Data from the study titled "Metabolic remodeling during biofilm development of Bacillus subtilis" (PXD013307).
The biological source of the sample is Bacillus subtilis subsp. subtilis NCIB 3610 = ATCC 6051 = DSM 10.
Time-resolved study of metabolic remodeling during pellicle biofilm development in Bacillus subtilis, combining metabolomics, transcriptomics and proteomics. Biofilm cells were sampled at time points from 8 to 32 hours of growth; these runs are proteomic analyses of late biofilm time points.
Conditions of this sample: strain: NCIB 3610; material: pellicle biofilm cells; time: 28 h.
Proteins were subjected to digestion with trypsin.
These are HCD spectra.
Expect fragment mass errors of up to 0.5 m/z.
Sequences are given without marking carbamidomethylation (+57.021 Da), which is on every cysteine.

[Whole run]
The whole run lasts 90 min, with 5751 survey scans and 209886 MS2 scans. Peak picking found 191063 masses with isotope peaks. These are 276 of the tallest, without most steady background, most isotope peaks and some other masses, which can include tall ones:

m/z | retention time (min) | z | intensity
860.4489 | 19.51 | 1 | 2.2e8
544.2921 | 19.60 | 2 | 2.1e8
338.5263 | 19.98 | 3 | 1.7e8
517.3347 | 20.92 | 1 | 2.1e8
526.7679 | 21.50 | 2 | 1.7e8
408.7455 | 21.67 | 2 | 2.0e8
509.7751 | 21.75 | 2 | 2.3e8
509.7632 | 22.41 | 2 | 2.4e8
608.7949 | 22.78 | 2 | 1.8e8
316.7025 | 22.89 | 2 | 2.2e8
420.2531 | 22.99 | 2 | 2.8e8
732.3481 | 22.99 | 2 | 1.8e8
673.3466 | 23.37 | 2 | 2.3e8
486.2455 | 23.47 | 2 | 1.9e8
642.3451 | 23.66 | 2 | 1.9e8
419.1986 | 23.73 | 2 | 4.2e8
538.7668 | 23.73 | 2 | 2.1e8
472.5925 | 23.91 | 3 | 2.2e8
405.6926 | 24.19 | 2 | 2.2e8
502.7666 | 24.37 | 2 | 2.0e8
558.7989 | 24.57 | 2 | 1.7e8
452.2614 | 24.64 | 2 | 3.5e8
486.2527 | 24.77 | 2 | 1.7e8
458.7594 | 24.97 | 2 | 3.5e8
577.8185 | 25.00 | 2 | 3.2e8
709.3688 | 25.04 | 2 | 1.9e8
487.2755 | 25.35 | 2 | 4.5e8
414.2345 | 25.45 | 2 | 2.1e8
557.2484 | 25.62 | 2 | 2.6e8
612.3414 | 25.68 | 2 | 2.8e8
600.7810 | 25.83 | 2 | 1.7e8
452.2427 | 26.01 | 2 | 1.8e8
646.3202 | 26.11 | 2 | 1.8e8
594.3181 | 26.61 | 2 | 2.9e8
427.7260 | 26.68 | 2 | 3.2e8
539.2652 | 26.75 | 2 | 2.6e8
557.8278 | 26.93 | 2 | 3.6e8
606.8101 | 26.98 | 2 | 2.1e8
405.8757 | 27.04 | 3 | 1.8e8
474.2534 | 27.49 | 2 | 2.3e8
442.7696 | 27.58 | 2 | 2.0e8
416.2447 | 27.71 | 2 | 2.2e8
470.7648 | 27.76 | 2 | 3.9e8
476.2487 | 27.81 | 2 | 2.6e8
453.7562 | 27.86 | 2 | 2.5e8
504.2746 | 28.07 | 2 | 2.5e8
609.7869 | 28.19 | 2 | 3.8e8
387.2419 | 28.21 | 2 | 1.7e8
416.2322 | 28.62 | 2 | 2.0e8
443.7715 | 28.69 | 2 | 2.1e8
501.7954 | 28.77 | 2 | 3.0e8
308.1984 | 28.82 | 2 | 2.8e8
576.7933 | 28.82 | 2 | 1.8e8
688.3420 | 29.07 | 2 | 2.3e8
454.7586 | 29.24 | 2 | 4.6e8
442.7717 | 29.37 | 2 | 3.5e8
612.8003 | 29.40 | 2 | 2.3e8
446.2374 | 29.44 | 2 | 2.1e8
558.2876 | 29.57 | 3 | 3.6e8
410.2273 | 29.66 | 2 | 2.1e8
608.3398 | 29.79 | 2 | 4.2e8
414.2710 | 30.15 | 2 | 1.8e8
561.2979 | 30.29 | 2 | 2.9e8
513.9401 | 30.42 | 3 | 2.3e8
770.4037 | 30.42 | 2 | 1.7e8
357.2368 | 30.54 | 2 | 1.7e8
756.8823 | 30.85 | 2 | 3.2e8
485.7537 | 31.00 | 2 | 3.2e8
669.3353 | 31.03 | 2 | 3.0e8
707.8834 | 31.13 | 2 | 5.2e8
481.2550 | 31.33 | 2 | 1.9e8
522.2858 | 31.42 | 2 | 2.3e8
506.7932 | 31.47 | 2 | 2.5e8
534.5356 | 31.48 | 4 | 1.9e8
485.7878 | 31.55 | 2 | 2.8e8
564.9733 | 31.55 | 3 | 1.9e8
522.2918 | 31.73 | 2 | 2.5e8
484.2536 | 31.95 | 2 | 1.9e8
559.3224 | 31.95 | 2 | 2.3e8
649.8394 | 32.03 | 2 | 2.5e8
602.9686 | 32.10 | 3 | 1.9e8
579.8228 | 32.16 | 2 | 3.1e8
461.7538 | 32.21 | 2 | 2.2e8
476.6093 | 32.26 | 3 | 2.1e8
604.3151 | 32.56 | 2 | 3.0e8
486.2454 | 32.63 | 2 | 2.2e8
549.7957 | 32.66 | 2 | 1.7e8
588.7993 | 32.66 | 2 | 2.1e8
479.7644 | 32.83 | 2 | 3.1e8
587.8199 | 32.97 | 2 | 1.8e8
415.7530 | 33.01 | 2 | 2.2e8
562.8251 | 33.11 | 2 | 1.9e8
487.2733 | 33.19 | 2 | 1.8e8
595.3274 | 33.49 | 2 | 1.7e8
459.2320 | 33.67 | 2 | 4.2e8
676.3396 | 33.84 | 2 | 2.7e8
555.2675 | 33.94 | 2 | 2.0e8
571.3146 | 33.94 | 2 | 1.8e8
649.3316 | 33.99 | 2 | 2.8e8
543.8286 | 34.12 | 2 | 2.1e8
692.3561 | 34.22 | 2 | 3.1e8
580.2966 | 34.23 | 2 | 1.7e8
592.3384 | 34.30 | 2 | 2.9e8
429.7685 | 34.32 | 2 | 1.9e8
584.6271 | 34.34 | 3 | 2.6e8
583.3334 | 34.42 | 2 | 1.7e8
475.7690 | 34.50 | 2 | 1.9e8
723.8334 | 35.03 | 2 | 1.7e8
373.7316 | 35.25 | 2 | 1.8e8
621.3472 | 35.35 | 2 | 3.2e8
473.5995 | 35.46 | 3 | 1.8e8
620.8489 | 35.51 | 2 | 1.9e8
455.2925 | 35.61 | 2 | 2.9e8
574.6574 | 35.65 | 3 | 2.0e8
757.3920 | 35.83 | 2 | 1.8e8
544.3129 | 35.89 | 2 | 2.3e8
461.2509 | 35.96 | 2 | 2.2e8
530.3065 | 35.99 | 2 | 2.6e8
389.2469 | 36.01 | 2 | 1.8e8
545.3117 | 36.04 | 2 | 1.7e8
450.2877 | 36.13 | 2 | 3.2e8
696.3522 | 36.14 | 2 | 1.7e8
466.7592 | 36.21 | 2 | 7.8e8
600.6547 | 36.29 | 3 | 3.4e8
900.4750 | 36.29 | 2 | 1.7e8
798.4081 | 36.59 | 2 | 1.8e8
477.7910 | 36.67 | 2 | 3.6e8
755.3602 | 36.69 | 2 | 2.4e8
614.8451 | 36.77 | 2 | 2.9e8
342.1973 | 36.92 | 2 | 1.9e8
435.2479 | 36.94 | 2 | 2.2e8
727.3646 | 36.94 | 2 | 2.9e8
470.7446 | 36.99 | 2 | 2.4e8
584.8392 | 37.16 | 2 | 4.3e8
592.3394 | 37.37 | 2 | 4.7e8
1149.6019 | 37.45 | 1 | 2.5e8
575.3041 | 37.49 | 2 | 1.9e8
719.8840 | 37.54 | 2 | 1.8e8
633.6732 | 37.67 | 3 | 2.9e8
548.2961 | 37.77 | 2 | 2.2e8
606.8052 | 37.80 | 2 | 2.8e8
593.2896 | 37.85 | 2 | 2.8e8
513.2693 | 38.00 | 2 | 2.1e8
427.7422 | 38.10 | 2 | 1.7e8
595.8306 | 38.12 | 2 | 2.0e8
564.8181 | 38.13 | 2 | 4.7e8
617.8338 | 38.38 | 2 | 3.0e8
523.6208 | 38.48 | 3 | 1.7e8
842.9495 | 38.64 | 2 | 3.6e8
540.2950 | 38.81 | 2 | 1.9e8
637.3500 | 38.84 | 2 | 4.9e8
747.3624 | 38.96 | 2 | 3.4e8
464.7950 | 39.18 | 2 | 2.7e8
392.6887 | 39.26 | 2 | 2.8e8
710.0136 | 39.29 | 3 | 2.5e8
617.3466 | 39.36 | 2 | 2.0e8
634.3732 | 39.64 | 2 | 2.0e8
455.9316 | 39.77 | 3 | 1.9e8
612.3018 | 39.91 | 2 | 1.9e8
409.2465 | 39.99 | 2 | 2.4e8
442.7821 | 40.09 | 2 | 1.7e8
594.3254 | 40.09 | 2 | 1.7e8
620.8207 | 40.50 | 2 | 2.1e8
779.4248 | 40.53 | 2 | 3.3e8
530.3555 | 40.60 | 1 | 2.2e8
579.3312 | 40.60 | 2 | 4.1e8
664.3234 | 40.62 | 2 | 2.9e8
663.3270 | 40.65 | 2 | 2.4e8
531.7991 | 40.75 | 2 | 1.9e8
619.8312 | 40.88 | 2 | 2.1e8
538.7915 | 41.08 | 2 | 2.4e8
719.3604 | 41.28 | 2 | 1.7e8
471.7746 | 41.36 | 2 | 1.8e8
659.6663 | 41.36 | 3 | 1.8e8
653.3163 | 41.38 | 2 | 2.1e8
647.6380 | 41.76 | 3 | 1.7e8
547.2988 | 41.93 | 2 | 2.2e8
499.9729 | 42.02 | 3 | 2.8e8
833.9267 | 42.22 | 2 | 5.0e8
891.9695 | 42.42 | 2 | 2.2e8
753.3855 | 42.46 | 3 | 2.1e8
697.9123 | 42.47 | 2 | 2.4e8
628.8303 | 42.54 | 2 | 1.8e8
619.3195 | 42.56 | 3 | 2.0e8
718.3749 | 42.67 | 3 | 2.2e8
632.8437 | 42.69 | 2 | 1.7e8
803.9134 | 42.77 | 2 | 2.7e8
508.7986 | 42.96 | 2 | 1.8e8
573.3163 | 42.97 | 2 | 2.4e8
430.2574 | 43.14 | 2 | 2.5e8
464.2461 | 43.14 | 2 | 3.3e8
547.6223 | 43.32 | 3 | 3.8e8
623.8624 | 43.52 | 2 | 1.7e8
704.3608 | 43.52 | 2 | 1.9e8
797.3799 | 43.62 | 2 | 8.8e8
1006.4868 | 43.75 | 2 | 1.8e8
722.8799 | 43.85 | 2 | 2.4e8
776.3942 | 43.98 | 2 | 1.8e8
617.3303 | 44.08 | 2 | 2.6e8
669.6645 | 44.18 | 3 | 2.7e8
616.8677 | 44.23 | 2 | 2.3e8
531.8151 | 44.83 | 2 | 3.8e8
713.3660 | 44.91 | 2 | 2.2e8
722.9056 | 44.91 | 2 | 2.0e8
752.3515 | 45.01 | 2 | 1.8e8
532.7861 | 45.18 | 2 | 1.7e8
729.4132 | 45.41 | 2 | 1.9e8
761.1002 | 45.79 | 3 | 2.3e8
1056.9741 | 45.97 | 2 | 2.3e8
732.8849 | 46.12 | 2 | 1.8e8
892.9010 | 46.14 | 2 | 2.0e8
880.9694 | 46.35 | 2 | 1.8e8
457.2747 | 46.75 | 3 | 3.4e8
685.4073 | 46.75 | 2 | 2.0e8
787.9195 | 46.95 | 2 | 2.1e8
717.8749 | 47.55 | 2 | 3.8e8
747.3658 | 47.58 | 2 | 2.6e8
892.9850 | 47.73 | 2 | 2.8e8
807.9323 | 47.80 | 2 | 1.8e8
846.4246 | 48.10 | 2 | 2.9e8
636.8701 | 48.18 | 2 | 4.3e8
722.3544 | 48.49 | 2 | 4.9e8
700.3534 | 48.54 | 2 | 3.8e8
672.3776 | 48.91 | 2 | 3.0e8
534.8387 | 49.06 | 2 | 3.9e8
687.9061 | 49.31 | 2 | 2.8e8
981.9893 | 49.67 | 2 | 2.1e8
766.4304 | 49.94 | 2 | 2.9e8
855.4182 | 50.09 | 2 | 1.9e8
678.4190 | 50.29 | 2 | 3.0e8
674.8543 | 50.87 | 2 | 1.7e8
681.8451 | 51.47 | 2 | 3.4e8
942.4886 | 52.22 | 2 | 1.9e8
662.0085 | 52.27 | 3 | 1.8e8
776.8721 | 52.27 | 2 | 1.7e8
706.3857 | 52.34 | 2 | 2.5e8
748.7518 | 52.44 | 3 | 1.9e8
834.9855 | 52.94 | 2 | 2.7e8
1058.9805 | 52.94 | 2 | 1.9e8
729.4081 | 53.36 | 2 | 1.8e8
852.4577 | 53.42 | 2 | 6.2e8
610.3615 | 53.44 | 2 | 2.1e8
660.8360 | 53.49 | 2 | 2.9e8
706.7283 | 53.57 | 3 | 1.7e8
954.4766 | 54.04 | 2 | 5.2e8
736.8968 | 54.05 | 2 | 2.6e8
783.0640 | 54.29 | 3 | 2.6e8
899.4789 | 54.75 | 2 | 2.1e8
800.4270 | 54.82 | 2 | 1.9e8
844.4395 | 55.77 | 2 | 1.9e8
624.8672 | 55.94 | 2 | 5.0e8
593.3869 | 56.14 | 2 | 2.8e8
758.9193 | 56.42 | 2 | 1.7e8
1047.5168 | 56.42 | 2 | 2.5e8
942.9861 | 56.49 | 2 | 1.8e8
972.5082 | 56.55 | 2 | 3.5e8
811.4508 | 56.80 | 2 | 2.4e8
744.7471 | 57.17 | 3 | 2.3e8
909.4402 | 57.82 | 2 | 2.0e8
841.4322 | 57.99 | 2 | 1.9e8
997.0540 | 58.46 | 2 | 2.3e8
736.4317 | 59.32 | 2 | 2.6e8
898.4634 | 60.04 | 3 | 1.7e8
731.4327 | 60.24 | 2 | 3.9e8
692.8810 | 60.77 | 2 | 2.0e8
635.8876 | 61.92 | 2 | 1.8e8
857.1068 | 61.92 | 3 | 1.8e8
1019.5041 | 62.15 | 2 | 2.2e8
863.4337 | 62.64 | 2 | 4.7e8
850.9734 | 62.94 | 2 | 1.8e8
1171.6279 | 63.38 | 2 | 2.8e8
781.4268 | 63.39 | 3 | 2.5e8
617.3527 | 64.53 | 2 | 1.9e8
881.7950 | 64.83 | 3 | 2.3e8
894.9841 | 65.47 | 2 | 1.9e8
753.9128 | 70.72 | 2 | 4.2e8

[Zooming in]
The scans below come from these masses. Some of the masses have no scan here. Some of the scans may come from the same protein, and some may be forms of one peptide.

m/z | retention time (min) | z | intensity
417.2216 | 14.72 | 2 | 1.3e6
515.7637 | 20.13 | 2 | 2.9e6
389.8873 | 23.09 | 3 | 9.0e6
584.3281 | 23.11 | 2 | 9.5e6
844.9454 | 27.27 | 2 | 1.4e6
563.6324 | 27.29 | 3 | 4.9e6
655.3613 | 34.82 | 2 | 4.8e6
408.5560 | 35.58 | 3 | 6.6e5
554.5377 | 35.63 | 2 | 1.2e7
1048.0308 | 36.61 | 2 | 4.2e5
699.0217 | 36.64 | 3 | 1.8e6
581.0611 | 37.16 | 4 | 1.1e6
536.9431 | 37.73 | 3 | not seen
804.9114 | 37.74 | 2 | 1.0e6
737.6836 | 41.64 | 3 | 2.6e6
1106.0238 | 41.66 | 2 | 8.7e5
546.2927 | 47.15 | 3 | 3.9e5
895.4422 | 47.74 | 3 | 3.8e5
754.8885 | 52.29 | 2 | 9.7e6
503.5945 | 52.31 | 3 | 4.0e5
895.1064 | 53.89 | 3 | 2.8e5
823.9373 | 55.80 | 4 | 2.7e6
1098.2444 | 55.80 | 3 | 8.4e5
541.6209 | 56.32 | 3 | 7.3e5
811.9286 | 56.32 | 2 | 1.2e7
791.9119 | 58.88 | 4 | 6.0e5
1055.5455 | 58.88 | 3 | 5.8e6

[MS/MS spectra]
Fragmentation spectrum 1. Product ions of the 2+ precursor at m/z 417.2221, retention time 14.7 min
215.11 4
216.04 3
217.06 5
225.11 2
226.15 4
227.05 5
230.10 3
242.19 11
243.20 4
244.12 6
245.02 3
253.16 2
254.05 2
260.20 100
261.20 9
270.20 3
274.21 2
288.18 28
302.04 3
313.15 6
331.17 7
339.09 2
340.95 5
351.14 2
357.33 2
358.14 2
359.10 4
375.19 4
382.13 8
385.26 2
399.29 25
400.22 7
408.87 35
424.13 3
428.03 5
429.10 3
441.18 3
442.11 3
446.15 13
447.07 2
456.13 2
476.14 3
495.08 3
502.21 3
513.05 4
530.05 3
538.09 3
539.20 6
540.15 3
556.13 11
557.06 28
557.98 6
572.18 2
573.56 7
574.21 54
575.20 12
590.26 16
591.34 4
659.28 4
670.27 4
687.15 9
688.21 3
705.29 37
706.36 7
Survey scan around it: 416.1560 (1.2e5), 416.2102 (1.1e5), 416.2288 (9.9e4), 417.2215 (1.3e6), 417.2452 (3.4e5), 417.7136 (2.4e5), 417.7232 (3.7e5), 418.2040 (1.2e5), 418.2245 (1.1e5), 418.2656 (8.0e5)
Marked peaks:
260.20 → y2
375.19 → y3
476.14 → y4
590.26 → y5
705.29 → y6
244.12 → b2
574.21 → b5
687.15 → b6
242.19 → y2-H2O
226.15 → b2-H2O
227.05 → b2-NH3
441.18 → b4-H2O
556.13 → b5-H2O
670.27 → b6-NH3
575.20 → b5 13C
591.34 → y5 13C
706.36 → y6 13C
Best candidate: KDNTDIK (prob. 0.95)
Source protein: Probable amino-acid-binding protein YxeM (yxeM, P54952)

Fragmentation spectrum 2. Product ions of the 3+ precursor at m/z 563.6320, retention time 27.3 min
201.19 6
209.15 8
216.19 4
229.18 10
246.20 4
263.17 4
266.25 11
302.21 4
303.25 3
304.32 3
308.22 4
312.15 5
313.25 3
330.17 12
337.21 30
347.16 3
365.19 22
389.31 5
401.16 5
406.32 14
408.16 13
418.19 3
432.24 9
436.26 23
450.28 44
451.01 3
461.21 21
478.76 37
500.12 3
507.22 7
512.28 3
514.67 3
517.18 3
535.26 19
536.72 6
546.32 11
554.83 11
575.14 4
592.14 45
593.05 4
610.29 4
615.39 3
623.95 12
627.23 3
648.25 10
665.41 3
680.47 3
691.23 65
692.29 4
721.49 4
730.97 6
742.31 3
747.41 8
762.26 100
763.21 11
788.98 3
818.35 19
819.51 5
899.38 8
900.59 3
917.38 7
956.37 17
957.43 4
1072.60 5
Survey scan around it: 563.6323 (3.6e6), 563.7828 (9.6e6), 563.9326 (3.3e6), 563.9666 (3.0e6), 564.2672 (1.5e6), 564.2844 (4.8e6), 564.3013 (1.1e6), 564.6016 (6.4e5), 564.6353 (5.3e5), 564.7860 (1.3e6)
Marked peaks:
432.24 → y3
648.25 → y5
747.41 → y6
818.35 → y7
623.95 → y11^2
680.47 → y12^2
730.97 → y13^2
229.18 → b2
330.17 → b3
436.26 → b8^2
450.28 → y8-H2O^2
312.15 → b3-H2O
201.19 → a2
302.21 → a3
819.51 → y7 13C
Best candidate: LDTISNQVAVTDERK (prob. 0.99)
Source protein: Probable amino-acid-binding protein YxeM (yxeM, P54952)

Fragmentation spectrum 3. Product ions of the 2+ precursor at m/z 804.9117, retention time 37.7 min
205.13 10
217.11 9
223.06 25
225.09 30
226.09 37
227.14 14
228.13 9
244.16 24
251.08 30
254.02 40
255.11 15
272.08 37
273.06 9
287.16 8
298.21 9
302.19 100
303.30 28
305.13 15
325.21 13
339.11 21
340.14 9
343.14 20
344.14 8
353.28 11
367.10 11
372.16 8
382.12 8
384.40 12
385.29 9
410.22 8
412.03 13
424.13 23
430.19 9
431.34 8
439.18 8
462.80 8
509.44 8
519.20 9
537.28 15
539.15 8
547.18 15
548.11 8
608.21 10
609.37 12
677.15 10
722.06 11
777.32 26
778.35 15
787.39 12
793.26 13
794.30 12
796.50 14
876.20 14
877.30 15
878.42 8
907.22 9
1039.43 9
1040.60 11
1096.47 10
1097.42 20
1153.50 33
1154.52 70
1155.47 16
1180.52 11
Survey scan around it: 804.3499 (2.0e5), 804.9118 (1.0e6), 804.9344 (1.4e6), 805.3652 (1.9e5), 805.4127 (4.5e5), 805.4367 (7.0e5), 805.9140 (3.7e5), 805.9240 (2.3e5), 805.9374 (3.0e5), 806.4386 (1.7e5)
Marked peaks:
205.13 → y1
302.19 → y2
430.19 → y3
225.09 → b2
353.28 → b3
424.13 → b4
537.28 → b5
608.21 → b6
793.26 → b8
519.20 → b5-H2O
325.21 → a3
Best candidate: HSQALANALGTDKPW (prob. 0.99)
Source protein: Uncharacterized acyl-CoA thioester hydrolase YkhA (ykhA, P49851)

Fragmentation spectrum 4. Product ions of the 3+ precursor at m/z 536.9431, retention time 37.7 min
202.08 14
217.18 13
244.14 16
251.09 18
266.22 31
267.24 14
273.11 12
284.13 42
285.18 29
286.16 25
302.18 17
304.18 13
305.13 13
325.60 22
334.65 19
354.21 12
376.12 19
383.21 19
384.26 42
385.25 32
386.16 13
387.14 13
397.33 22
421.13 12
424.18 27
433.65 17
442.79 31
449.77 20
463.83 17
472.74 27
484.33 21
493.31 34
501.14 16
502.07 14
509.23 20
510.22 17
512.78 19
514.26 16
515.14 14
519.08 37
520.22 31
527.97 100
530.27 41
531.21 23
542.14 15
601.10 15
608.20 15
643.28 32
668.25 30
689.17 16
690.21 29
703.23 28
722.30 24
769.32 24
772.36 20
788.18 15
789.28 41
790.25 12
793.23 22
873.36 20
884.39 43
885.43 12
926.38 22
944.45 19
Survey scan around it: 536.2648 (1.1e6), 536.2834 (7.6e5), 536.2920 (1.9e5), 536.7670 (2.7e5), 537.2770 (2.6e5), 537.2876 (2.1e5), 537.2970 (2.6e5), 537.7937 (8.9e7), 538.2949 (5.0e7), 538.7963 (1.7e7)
The same neutral mass as scan 3, at another charge and at about the same time. The peaks in common include that scan's b4, b6, b8 and y2.
Marked peaks:
302.18 → y2
703.23 → y6
501.14 → y9^2
424.18 → b4
608.20 → b6
722.30 → b7
793.23 → b8
397.33 → b8^2
284.13 → y2-H2O
Best candidate: HSQALANALGTDKPW (prob. 0.90)
Source protein: Uncharacterized acyl-CoA thioester hydrolase YkhA (ykhA, P49851)

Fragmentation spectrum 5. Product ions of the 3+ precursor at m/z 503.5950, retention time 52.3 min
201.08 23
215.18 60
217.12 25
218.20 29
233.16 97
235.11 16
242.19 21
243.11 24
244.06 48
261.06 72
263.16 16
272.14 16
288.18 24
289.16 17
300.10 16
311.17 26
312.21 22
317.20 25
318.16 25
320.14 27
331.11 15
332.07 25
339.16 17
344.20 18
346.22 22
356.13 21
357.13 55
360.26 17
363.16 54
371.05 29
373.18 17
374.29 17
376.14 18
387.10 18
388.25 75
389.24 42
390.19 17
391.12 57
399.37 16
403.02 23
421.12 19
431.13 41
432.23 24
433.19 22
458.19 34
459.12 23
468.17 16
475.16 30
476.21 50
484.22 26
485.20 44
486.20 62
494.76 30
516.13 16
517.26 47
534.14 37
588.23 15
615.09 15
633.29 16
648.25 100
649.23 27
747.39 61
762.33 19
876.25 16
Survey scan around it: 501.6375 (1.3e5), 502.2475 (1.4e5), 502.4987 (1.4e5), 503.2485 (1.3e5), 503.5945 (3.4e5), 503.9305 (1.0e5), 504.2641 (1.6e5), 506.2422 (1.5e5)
Marked peaks:
218.20 → y2
317.20 → y3
388.25 → y4
517.26 → y5
648.25 → y6
747.39 → y7
374.29 → y7^2
876.25 → y8
215.18 → b2
272.14 → b3
534.14 → b5
633.29 → b6
762.33 → b7
431.13 → b8^2
244.06 → a3
649.23 → y6 13C
Best candidate: LTGFDVEVMEAVAK (prob. 0.99)
Source protein: Probable amino-acid-binding protein YxeM (yxeM, P54952)

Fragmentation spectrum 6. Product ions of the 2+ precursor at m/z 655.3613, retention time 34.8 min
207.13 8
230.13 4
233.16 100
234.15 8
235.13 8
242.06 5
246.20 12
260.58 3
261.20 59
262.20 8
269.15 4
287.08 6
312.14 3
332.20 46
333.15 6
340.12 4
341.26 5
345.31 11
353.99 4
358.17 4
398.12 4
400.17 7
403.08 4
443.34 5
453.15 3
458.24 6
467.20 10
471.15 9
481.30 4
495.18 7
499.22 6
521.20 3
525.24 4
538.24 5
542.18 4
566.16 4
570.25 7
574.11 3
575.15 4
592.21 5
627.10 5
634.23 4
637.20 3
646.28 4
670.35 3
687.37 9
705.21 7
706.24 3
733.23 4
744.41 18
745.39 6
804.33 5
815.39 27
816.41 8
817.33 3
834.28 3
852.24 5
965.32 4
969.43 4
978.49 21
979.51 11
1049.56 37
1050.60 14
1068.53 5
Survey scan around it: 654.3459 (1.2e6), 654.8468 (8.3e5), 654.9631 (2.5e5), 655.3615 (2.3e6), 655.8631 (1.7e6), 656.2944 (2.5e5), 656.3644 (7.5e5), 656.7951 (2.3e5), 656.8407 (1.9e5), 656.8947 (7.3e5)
Marked peaks:
246.20 → y2
345.31 → y3
458.24 → y4
687.37 → y6
744.41 → y7
815.39 → y8
978.49 → y9
1049.56 → y10
261.20 → b2
332.20 → b3
495.18 → b4
566.16 → b5
852.24 → b8
965.32 → b9
670.35 → y6-NH3
834.28 → b8-H2O
233.16 → a2
467.20 → a4
538.24 → a5
745.39 → y7 13C
816.41 → y8 13C
979.51 → y9 13C
1050.60 → y10 13C
Best candidate: PYAYAGTQIVVK (prob. 0.99)
Source protein: Probable amino-acid-binding protein YxeM (yxeM, P54952)

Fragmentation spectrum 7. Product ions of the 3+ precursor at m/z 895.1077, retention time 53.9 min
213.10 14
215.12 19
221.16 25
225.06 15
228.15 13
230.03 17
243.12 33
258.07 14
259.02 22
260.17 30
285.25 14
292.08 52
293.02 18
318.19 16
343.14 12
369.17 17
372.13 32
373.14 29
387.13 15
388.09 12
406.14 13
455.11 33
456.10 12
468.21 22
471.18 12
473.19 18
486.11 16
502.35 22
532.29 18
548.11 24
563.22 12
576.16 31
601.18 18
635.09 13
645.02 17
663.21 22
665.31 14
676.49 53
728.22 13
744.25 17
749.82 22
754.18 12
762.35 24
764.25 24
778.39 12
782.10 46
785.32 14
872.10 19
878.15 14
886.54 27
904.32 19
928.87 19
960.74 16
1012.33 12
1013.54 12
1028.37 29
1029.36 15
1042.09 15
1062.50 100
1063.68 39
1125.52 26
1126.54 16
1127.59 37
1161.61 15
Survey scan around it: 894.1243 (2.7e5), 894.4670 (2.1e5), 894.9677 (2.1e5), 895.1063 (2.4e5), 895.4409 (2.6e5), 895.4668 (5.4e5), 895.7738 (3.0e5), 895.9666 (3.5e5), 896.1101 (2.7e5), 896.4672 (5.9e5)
Marked peaks:
532.29 → y4
749.82 → y12^2
904.32 → y16^2
960.74 → y17^2
1042.09 → y18^2
259.02 → b2
372.13 → b3
473.19 → b4
601.18 → b5
764.25 → b6
782.10 → b14^2
455.11 → b4-H2O
456.10 → b4-H2O 13C
Best candidate: (pyro)-QFLTQYLGGPPLYTEEHGHPM(ox)LR (prob. 0.90)
Source protein: Group 2 truncated hemoglobin YjbI (yjbI, O31607)

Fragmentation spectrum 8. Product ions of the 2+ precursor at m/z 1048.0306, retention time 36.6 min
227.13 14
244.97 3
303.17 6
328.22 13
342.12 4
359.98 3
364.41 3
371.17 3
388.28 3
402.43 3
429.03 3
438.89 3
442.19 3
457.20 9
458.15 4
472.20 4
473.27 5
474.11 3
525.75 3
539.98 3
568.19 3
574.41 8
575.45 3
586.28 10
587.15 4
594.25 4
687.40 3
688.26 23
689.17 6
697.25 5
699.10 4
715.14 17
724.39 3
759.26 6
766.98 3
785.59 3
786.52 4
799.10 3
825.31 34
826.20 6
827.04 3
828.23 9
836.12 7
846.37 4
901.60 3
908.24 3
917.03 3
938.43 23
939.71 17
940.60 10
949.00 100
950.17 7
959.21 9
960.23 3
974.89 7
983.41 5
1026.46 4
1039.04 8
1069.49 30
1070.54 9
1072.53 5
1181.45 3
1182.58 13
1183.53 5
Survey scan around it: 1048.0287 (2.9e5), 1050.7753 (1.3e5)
Marked peaks:
303.17 → y2
473.27 → y4
574.41 → y5
688.26 → y6
825.31 → y7
938.43 → y8
1069.49 → y9
1182.58 → y10
949.00 → y16^2
1026.46 → b9
575.45 → y5 13C
689.17 → y6 13C
826.20 → y7 13C
1070.54 → y9 13C
1183.53 → y10 13C
Best candidate: VVPETEEEIMLHNTAVQR (prob. 0.99)
Source protein: Uncharacterized acyl-CoA thioester hydrolase YkhA (ykhA, P49851)

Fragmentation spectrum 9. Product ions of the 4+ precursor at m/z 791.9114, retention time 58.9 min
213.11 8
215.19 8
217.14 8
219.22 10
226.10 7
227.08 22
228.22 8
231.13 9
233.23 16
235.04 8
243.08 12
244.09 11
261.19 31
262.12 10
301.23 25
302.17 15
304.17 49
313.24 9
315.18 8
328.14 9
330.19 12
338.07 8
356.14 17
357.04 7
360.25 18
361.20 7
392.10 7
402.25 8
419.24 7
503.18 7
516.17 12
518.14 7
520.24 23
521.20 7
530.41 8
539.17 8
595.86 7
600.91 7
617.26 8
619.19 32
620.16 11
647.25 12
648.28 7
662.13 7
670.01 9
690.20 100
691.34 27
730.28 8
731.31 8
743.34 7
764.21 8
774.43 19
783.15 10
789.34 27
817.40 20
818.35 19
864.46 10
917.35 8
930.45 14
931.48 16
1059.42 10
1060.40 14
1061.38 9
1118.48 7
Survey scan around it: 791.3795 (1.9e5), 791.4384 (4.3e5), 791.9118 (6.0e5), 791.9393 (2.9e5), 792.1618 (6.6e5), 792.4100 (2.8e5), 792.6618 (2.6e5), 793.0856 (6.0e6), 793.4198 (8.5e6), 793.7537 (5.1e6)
Marked peaks:
304.17 → y2
419.24 → y3
520.24 → y4
619.19 → y5
690.20 → y6
789.34 → y7
917.35 → y8
516.17 → y9^2
1118.48 → y10
227.08 → b2
356.14 → b3
647.25 → b6
864.46 → y16-H2O^2
338.07 → b3-H2O
930.45 → b9-H2O
1059.42 → b10-H2O
328.14 → a3
521.20 → y4 13C
620.16 → y5 13C
691.34 → y6 13C
Best candidate: LLEFSGLMGELQTGKLDTISNQVAVTDER (prob. 0.90)
Source protein: Probable amino-acid-binding protein YxeM (yxeM, P54952)

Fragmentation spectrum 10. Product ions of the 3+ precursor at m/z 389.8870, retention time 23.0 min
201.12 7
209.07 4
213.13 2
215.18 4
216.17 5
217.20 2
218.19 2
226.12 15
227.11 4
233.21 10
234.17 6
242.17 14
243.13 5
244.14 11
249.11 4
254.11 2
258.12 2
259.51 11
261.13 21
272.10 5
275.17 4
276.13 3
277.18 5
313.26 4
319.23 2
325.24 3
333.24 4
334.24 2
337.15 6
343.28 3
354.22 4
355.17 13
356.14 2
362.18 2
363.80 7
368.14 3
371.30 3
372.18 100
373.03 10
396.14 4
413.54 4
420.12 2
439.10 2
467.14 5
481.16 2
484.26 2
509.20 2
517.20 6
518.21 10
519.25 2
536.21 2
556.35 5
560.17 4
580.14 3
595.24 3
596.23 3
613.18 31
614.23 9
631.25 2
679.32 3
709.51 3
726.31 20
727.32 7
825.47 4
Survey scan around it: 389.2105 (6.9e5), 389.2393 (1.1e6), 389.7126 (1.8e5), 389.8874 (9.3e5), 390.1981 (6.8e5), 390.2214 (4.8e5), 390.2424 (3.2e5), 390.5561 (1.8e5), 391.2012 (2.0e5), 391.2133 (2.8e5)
Marked peaks:
218.19 → y2
355.17 → y3
613.18 → y6
726.31 → y7
363.80 → y7^2
825.47 → y8
272.10 → b3
343.28 → b4
337.15 → y3-H2O
244.14 → a3
356.14 → y3 13C
614.23 → y6 13C
727.32 → y7 13C
Best candidate: TVAAVLGSNHAK (prob. 0.99)
Source protein: Probable amino-acid-binding protein YxeM (yxeM, P54952)

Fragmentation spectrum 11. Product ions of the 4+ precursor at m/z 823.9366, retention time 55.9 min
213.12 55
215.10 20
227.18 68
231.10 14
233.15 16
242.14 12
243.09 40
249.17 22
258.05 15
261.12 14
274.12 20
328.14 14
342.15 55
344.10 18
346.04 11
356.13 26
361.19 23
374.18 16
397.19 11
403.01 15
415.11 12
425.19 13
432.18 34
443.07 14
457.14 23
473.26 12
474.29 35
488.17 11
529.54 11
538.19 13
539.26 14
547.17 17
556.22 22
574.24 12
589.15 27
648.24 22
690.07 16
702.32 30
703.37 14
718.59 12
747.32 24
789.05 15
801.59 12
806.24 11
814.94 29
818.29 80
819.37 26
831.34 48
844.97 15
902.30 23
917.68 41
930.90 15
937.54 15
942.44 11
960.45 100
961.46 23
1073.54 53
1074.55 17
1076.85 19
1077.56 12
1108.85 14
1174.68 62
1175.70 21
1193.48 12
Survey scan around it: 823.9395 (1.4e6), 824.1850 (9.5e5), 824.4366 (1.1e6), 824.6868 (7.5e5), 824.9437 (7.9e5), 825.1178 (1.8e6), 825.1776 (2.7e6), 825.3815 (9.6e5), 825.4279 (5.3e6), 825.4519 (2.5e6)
Relative to scan 9, this peptide measures about 128.10 Da heavier. Shared peaks include scan 9's b2 and b3. Moved by the same mass: that scan's y2 to 432.18 (y3 here), y3 to 547.17 (y4 here), y4 to 648.24 (y5 here), y5 to 747.32 (y6 here), y6 to 818.29 (y7 here).
Marked peaks:
432.18 → y3
547.17 → y4
274.12 → y4^2
648.24 → y5
747.32 → y6
374.18 → y6^2
818.29 → y7
844.97 → y15^2
937.54 → y17^2
1108.85 → y20^2
227.18 → b2
356.13 → b3
1077.56 → b10
328.14 → a3
819.37 → y7 13C
Best candidate: LLEFSGLMGELQTGKLDTISNQVAVTDERK (prob. 0.90)
Source protein: Probable amino-acid-binding protein YxeM (yxeM, P54952)

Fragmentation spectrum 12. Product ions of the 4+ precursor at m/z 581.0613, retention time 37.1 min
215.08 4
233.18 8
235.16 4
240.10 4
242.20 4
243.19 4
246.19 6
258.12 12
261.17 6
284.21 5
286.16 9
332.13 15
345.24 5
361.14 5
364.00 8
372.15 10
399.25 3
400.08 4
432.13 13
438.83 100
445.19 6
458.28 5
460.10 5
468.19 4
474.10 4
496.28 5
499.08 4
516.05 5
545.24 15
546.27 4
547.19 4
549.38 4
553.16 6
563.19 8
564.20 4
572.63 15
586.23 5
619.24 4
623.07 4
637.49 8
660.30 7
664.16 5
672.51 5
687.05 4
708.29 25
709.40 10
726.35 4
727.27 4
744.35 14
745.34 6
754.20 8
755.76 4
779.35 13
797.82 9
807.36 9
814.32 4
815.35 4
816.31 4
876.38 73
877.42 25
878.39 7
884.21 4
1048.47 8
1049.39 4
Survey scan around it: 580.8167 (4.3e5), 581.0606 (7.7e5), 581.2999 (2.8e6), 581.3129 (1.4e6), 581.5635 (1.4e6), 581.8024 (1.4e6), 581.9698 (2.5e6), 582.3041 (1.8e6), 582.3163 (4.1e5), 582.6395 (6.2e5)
Against scan 6, the neutral mass is about 1011.51 Da heavier. Recurring here: scan 6's y2, y3, y4 and y7.
Marked peaks:
246.19 → y2
345.24 → y3
458.28 → y4
744.35 → y7
258.12 → b2
672.51 → b11^2
754.20 → b12^2
240.10 → b2-H2O
619.24 → b5-NH3
745.34 → y7 13C
Best candidate: KETYNFTKPYAYAGTQIVVK (prob. 0.99)
Source protein: Probable amino-acid-binding protein YxeM (yxeM, P54952)

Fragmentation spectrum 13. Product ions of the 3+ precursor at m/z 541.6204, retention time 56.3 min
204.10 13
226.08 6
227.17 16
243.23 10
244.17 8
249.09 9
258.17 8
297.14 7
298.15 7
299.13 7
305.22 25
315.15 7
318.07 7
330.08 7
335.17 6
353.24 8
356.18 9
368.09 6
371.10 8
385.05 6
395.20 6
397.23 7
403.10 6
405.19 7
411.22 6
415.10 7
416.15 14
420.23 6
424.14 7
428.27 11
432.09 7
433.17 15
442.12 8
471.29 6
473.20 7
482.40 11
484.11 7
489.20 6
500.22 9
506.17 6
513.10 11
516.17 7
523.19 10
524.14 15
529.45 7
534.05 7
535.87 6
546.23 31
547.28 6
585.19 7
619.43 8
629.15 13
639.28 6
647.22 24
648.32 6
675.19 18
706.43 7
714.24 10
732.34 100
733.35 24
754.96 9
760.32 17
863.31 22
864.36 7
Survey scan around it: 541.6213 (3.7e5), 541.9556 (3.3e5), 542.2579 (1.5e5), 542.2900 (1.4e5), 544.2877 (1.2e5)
Relative to scan 9, the neutral mass is about 1541.78 Da lighter. Recurring here: scan 9's b2, b3 and b6.
Marked peaks:
204.10 → y2
305.22 → y3
433.17 → y4
546.23 → y5
675.19 → y6
732.34 → y7
863.31 → y8
227.17 → b2
356.18 → b3
647.22 → b6
760.32 → b7
416.15 → y4-NH3
547.28 → y5 13C
648.32 → b6 13C
733.35 → y7 13C
864.36 → y8 13C
Best candidate: LLEFSGLMGELQTGK (prob. 0.99)
Source protein: Probable amino-acid-binding protein YxeM (yxeM, P54952)

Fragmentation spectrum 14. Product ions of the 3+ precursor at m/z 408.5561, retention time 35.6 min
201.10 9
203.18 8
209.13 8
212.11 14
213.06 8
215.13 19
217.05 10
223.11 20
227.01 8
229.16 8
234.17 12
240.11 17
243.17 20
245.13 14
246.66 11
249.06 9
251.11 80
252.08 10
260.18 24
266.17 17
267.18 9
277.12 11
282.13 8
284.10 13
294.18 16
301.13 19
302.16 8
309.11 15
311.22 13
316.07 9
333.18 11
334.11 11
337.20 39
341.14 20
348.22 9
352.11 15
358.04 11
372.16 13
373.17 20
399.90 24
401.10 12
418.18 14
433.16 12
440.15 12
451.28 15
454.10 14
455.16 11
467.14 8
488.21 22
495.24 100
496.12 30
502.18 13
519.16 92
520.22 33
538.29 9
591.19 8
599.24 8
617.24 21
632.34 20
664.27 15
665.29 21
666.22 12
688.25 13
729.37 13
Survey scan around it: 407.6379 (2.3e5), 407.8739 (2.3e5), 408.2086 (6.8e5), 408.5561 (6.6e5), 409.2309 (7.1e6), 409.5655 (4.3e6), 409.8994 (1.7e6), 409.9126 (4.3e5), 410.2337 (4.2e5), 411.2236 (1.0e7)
Marked peaks:
418.18 → y3
519.16 → y4
632.34 → y5
729.37 → y6
251.11 → b2
348.22 → b3
495.24 → b4
223.11 → a2
467.14 → a4
496.12 → b4 13C
520.22 → y4 13C
Best candidate: HLPFPITNER (prob. 0.80)
Source protein: Group 2 truncated hemoglobin YjbI (yjbI, O31607), if the peptide is right

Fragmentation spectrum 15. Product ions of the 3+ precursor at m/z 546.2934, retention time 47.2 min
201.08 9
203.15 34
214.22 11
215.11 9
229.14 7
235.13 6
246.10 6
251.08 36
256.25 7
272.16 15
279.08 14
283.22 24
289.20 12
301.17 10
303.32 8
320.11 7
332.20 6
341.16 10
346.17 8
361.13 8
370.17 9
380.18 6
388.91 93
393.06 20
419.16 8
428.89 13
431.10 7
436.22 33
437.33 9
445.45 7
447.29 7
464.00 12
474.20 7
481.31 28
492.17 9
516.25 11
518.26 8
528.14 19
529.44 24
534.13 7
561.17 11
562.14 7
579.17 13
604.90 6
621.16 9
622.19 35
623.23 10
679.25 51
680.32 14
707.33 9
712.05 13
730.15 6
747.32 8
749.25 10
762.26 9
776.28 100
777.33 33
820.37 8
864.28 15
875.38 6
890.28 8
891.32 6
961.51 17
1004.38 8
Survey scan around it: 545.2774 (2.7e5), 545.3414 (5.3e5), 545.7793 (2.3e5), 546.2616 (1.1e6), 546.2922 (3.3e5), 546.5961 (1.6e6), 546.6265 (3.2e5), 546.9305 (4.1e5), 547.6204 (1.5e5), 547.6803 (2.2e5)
Compared with scan 5, this peptide measures about 128.10 Da heavier. Shared peaks include that scan's b3, b5 and b8^2. Shifted by that mass: that scan's y2 to 346.17 (y3 here), y4 to 516.25 (y5 here), y6 to 776.28 (y7 here), y7 to 875.38 (y8 here), y8 to 1004.38 (y9 here).
Marked peaks:
346.17 → y3
516.25 → y5
776.28 → y7
388.91 → y7^2
875.38 → y8
1004.38 → y9
712.05 → y13^2
272.16 → b3
419.16 → b4
534.13 → b5
431.10 → b8^2
561.17 → b10^2
762.26 → b7 or y14^2
777.33 → y7 13C
Best candidate: LTGFDVEVMEAVAKK (prob. 0.99)
Source protein: Probable amino-acid-binding protein YxeM (yxeM, P54952)

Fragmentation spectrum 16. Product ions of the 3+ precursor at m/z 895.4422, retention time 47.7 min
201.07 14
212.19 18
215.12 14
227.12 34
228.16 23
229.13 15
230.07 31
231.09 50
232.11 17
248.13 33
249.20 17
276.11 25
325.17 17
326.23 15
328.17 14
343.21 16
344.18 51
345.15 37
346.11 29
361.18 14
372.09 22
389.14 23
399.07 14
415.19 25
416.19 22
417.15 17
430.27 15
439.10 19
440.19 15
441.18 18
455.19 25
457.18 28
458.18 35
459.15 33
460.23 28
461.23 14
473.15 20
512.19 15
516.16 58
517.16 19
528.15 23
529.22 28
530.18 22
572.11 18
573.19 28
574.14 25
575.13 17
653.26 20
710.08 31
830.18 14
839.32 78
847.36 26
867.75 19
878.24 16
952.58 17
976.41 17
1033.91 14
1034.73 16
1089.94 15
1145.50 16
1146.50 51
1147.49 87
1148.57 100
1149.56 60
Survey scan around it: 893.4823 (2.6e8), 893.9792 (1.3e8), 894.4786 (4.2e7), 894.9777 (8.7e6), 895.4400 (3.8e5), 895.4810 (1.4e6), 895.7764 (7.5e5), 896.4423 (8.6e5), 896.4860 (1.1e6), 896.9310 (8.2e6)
Marked peaks:
516.16 → y4
653.26 → y5
710.08 → y6
847.36 → y7
976.41 → y8
839.32 → y14^2
867.75 → y15^2
952.58 → y17^2
1033.91 → y18^2
1148.57 → y20^2
276.11 → b2
389.14 → b3
372.09 → b3-NH3
473.15 → b4-NH3
248.13 → a2
361.18 → a3
517.16 → y4 13C
Best candidate: QFLTQYLGGPPLYTEEHGHPMLR (prob. 0.90)
Source protein: Group 2 truncated hemoglobin YjbI (yjbI, O31607)

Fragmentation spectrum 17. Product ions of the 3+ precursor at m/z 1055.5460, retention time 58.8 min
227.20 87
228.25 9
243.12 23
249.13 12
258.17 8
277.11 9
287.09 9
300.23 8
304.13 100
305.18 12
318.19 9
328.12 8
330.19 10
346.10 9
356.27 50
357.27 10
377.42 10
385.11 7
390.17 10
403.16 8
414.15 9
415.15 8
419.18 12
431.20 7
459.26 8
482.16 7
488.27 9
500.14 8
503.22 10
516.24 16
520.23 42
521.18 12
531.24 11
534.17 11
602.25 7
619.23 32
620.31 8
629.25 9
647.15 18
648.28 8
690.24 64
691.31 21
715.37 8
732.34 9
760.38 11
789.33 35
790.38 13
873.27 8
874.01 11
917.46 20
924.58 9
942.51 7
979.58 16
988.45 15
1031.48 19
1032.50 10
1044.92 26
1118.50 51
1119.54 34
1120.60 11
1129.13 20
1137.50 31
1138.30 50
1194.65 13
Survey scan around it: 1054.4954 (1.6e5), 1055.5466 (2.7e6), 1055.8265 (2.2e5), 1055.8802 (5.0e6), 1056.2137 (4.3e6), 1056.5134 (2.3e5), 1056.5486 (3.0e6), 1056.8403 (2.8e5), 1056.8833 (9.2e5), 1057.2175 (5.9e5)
The same neutral mass as scan 9, at another charge and at about the same time. Shared peaks include scan 9's y3, y4, y5, y6, y7, y8, y9^2 and y10.
Marked peaks:
304.13 → y2
419.18 → y3
520.23 → y4
619.23 → y5
690.24 → y6
789.33 → y7
917.46 → y8
459.26 → y8^2
1031.48 → y9
516.24 → y9^2
1118.50 → y10
988.45 → y18^2
1137.50 → y21^2
227.20 → b2
356.27 → b3
503.22 → b4
760.38 → b7
287.09 → y2-NH3
602.25 → y5-NH3
629.25 → b6-H2O
328.12 → a3
357.27 → b3 13C
521.18 → y4 13C
620.31 → y5 13C
691.31 → y6 13C
790.38 → y7 13C
1032.50 → y9 13C
1119.54 → y10 13C
Best candidate: LLEFSGLMGELQTGKLDTISNQVAVTDER (prob. 0.99)
Source protein: Probable amino-acid-binding protein YxeM (yxeM, P54952)

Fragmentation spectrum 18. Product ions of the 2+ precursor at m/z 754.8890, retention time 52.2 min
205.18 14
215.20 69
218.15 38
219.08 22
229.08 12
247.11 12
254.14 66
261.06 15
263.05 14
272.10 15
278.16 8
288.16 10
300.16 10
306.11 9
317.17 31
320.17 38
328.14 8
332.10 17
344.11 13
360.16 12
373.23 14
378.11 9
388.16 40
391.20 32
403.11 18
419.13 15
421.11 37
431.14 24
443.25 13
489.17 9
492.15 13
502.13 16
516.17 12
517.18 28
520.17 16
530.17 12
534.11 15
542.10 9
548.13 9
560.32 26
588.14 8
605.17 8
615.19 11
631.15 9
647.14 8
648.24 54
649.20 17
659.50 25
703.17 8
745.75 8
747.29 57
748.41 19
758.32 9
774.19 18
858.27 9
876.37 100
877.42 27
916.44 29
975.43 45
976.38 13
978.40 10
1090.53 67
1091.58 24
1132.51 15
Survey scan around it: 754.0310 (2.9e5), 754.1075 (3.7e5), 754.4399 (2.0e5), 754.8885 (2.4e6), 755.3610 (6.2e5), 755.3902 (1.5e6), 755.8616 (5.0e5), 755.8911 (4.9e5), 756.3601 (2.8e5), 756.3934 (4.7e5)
Same neutral mass as scan 5, at another charge and at about the same time. Recurring here: that scan's b5, y2, y3, y4, y5, y6, y7 and y8.
Marked peaks:
218.15 → y2
317.17 → y3
388.16 → y4
517.18 → y5
648.24 → y6
747.29 → y7
876.37 → y8
975.43 → y9
1090.53 → y10
215.20 → b2
272.10 → b3
419.13 → b4
534.11 → b5
300.16 → y3-NH3
254.14 → b3-H2O
516.17 → b5-H2O
615.19 → b6-H2O
391.20 → a4
605.17 → a6
745.75 → p-H2O^2
649.20 → y6 13C
748.41 → y7 13C
877.42 → y8 13C
976.38 → y9 13C
1091.58 → y10 13C
Best candidate: LTGFDVEVMEAVAK (prob. 0.99)
Source protein: Probable amino-acid-binding protein YxeM (yxeM, P54952)

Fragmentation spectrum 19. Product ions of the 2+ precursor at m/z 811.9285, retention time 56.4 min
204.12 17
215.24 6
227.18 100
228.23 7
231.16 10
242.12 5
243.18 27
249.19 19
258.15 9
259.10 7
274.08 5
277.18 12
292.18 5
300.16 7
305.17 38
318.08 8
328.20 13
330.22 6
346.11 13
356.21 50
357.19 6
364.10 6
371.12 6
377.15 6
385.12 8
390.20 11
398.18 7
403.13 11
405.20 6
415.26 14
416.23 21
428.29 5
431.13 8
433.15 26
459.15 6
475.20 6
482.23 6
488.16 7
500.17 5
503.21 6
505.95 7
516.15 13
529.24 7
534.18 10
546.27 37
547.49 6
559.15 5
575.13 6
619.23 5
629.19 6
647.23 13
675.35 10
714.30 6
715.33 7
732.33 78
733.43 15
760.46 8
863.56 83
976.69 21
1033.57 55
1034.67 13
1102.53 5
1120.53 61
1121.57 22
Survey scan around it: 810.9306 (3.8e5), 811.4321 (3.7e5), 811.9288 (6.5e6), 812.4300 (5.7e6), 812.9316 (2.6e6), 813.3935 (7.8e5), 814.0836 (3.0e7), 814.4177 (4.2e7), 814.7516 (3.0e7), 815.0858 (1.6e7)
The same neutral mass as scan 13, in a different charge state and at about the same time. Shared peaks include scan 13's b7, y2, y3, y4, y5, y6, y7 and y8.
Marked peaks:
204.12 → y2
305.17 → y3
433.15 → y4
546.27 → y5
675.35 → y6
732.33 → y7
863.56 → y8
976.69 → y9
1033.57 → y10
1120.53 → y11
227.18 → b2
356.21 → b3
503.21 → b4
647.23 → b6
760.46 → b7
415.26 → y4-H2O
416.23 → y4-NH3
529.24 → y5-NH3
714.30 → y7-H2O
715.33 → y7-NH3
1102.53 → y11-H2O
328.20 → a3
475.20 → a4
357.19 → b3 13C
733.43 → y7 13C
1034.67 → y10 13C
1121.57 → y11 13C
Best candidate: LLEFSGLMGELQTGK (prob. 0.99)
Source protein: Probable amino-acid-binding protein YxeM (yxeM, P54952)

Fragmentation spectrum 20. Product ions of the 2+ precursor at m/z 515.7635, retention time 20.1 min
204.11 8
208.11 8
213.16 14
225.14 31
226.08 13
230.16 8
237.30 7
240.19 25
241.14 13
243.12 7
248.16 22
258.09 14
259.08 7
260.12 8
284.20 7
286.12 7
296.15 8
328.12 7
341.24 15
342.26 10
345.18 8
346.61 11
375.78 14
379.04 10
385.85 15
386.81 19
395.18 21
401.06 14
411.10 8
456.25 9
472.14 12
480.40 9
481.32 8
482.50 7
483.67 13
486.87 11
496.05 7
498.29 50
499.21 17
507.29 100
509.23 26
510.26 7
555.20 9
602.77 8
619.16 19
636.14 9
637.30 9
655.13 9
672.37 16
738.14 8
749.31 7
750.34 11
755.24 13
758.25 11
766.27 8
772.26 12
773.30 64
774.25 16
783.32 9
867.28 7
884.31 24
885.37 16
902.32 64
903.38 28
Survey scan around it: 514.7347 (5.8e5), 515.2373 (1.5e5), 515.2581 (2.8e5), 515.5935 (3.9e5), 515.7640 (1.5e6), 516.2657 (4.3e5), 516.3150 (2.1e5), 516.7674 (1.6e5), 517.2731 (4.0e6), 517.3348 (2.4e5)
Marked peaks:
248.16 → y2
395.18 → y3
509.23 → y4
672.37 → y5
773.30 → y6
902.32 → y7
258.09 → b2
783.32 → b6
884.31 → b7
766.27 → b6-NH3
867.28 → b7-NH3
230.16 → a2 or y2-H2O
510.26 → y4 13C
774.25 → y6 13C
903.38 → y7 13C
Best candidate: KETYNFTK (prob. 0.99)
Source protein: Probable amino-acid-binding protein YxeM (yxeM, P54952)

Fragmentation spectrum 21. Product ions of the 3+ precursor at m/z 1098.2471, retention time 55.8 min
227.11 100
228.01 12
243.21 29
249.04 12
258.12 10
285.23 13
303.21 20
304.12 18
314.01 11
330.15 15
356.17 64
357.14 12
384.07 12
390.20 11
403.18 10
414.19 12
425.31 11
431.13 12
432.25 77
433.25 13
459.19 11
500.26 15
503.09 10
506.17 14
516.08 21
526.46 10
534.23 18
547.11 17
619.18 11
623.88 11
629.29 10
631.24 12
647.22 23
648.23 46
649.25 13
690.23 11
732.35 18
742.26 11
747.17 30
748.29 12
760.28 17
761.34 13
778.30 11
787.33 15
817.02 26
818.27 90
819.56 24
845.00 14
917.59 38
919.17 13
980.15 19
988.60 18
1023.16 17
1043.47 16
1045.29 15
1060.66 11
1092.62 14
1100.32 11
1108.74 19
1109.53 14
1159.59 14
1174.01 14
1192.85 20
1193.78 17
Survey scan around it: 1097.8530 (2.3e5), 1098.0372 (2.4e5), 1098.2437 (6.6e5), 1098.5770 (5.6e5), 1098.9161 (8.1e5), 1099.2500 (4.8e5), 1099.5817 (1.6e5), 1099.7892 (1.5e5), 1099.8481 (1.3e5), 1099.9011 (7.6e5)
Same neutral mass as scan 11, in a different charge state and at about the same time. Recurring here: that scan's b3, y3, y4, y5, y6, y7, y15^2 and y20^2.
Marked peaks:
303.21 → y2
432.25 → y3
547.11 → y4
648.23 → y5
747.17 → y6
818.27 → y7
917.59 → y8
459.19 → y8^2
1045.29 → y9
1159.59 → y10
623.88 → y11^2
845.00 → y15^2
1108.74 → y20^2
1060.66 → y29^3
227.11 → b2
356.17 → b3
503.09 → b4
647.22 → b6
760.28 → b7
414.19 → y3-H2O
631.24 → y5-NH3
629.29 → b6-H2O
742.26 → b7-H2O
357.14 → b3 13C
433.25 → y3 13C
649.25 → y5 13C
748.29 → y6 13C
Best candidate: LLEFSGLMGELQTGKLDTISNQVAVTDERK (prob. 0.99)
Source protein: Probable amino-acid-binding protein YxeM (yxeM, P54952)

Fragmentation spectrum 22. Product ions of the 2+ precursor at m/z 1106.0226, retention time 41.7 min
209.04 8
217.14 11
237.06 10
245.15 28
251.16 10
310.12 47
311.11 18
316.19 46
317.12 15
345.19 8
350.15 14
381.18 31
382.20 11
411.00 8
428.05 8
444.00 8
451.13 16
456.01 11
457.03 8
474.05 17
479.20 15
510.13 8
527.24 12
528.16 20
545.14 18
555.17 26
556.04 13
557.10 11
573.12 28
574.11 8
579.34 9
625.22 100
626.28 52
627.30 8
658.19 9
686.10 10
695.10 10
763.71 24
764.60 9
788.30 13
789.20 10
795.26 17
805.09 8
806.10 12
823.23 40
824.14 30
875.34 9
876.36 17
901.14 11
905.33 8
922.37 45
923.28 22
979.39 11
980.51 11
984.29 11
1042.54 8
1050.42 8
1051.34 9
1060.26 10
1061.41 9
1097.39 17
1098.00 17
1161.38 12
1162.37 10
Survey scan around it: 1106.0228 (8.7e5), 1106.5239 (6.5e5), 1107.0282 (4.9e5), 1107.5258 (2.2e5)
Marked peaks:
310.12 → y2
381.18 → y3
528.16 → y4
625.22 → y5
788.30 → y6
875.34 → y7
1161.38 → y10
474.05 → b4
573.12 → b5
823.23 → b7
922.37 → b8
979.39 → b9
1050.42 → b10
510.13 → y4-H2O
456.01 → b4-H2O
555.17 → b5-H2O
805.09 → b7-H2O
905.33 → b8-NH3
545.14 → a5
658.19 → a6
795.26 → a7
382.20 → y3 13C
574.11 → b5 13C
626.28 → y5 13C
923.28 → b8 13C
1162.37 → y10 13C
Best candidate: EDDNVLHVGATGQSYPFAYK (prob. 0.99)
Source protein: Probable amino-acid-binding protein YxeM (yxeM, P54952)

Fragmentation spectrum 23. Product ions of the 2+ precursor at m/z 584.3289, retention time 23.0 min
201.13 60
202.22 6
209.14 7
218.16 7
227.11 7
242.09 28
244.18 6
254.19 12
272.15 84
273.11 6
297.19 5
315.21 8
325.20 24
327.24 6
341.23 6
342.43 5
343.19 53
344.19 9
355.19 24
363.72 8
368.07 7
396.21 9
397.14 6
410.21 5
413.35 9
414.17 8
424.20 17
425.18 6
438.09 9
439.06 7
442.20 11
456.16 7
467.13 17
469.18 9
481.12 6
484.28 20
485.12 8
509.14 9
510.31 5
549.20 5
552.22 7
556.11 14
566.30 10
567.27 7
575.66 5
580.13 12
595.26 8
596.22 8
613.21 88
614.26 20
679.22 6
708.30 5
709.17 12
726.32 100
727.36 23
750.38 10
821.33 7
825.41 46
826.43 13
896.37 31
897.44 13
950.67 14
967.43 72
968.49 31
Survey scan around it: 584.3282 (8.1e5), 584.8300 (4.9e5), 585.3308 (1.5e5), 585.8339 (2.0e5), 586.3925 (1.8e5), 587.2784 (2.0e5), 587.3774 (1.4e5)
Same neutral mass as scan 10, at another charge and at about the same time. Recurring here: that scan's b3, b4, y2, y3, y6, y7, y7^2 and y8.
Marked peaks:
218.16 → y2
355.19 → y3
469.18 → y4
556.11 → y5
613.21 → y6
726.32 → y7
363.72 → y7^2
825.41 → y8
413.35 → y8^2
896.37 → y9
967.43 → y10
484.28 → y10^2
201.13 → b2
272.15 → b3
343.19 → b4
442.20 → b5
595.26 → y6-H2O
596.22 → y6-NH3
708.30 → y7-H2O
254.19 → b3-H2O
325.20 → b4-H2O
424.20 → b5-H2O
244.18 → a3
315.21 → a4
614.26 → y6 13C
727.36 → y7 13C
826.43 → y8 13C
897.44 → y9 13C
968.49 → y10 13C
Best candidate: TVAAVLGSNHAK (prob. 0.99)
Source protein: Probable amino-acid-binding protein YxeM (yxeM, P54952)

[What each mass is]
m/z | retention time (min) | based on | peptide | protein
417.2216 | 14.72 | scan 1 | KDNTDIK | yxeM
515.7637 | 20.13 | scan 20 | KETYNFTK | yxeM
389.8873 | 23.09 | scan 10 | TVAAVLGSNHAK | yxeM
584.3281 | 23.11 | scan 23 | TVAAVLGSNHAK | yxeM
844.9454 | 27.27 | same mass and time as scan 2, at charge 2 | LDTISNQVAVTDERK | yxeM
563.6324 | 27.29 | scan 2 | LDTISNQVAVTDERK | yxeM
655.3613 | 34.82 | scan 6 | PYAYAGTQIVVK | yxeM
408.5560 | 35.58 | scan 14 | HLPFPITNER (uncertain) | yjbI, if the peptide is right
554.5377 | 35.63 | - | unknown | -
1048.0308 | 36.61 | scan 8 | VVPETEEEIMLHNTAVQR | ykhA
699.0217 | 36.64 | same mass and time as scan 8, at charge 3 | VVPETEEEIMLHNTAVQR | ykhA
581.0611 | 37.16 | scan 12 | KETYNFTKPYAYAGTQIVVK | yxeM
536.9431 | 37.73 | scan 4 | HSQALANALGTDKPW | ykhA
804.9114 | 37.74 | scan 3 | HSQALANALGTDKPW | ykhA
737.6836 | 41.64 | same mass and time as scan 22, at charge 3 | EDDNVLHVGATGQSYPFAYK | yxeM
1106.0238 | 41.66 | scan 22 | EDDNVLHVGATGQSYPFAYK | yxeM
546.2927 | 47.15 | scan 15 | LTGFDVEVMEAVAKK | yxeM
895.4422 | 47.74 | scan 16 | QFLTQYLGGPPLYTEEHGHPMLR | yjbI
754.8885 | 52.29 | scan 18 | LTGFDVEVMEAVAK | yxeM
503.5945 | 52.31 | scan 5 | LTGFDVEVMEAVAK | yxeM
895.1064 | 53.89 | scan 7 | (pyro)-QFLTQYLGGPPLYTEEHGHPM(ox)LR | yjbI
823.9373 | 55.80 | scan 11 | LLEFSGLMGELQTGKLDTISNQVAVTDERK | yxeM
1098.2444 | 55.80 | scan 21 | LLEFSGLMGELQTGKLDTISNQVAVTDERK | yxeM
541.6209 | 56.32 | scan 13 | LLEFSGLMGELQTGK | yxeM
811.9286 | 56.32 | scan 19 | LLEFSGLMGELQTGK | yxeM
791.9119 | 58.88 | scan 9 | LLEFSGLMGELQTGKLDTISNQVAVTDER | yxeM
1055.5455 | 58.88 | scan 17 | LLEFSGLMGELQTGKLDTISNQVAVTDER | yxeM

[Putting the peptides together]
- Scans 1, 2, 5, 6, 9, 10, 11, 12, 13, 15, 17, 18, 19, 20, 21, 22 and 23: 12 peptides of Probable amino-acid-binding protein YxeM (yxeM, P54952). These scans cover residues 30-49, 54-68, 77-132 and 141-152 of its 264 residues.
- Scans 3, 4 and 8: 2 peptides of Uncharacterized acyl-CoA thioester hydrolase YkhA (ykhA, P49851). These scans cover residues 131-148 and 158-172 of its 172 residues.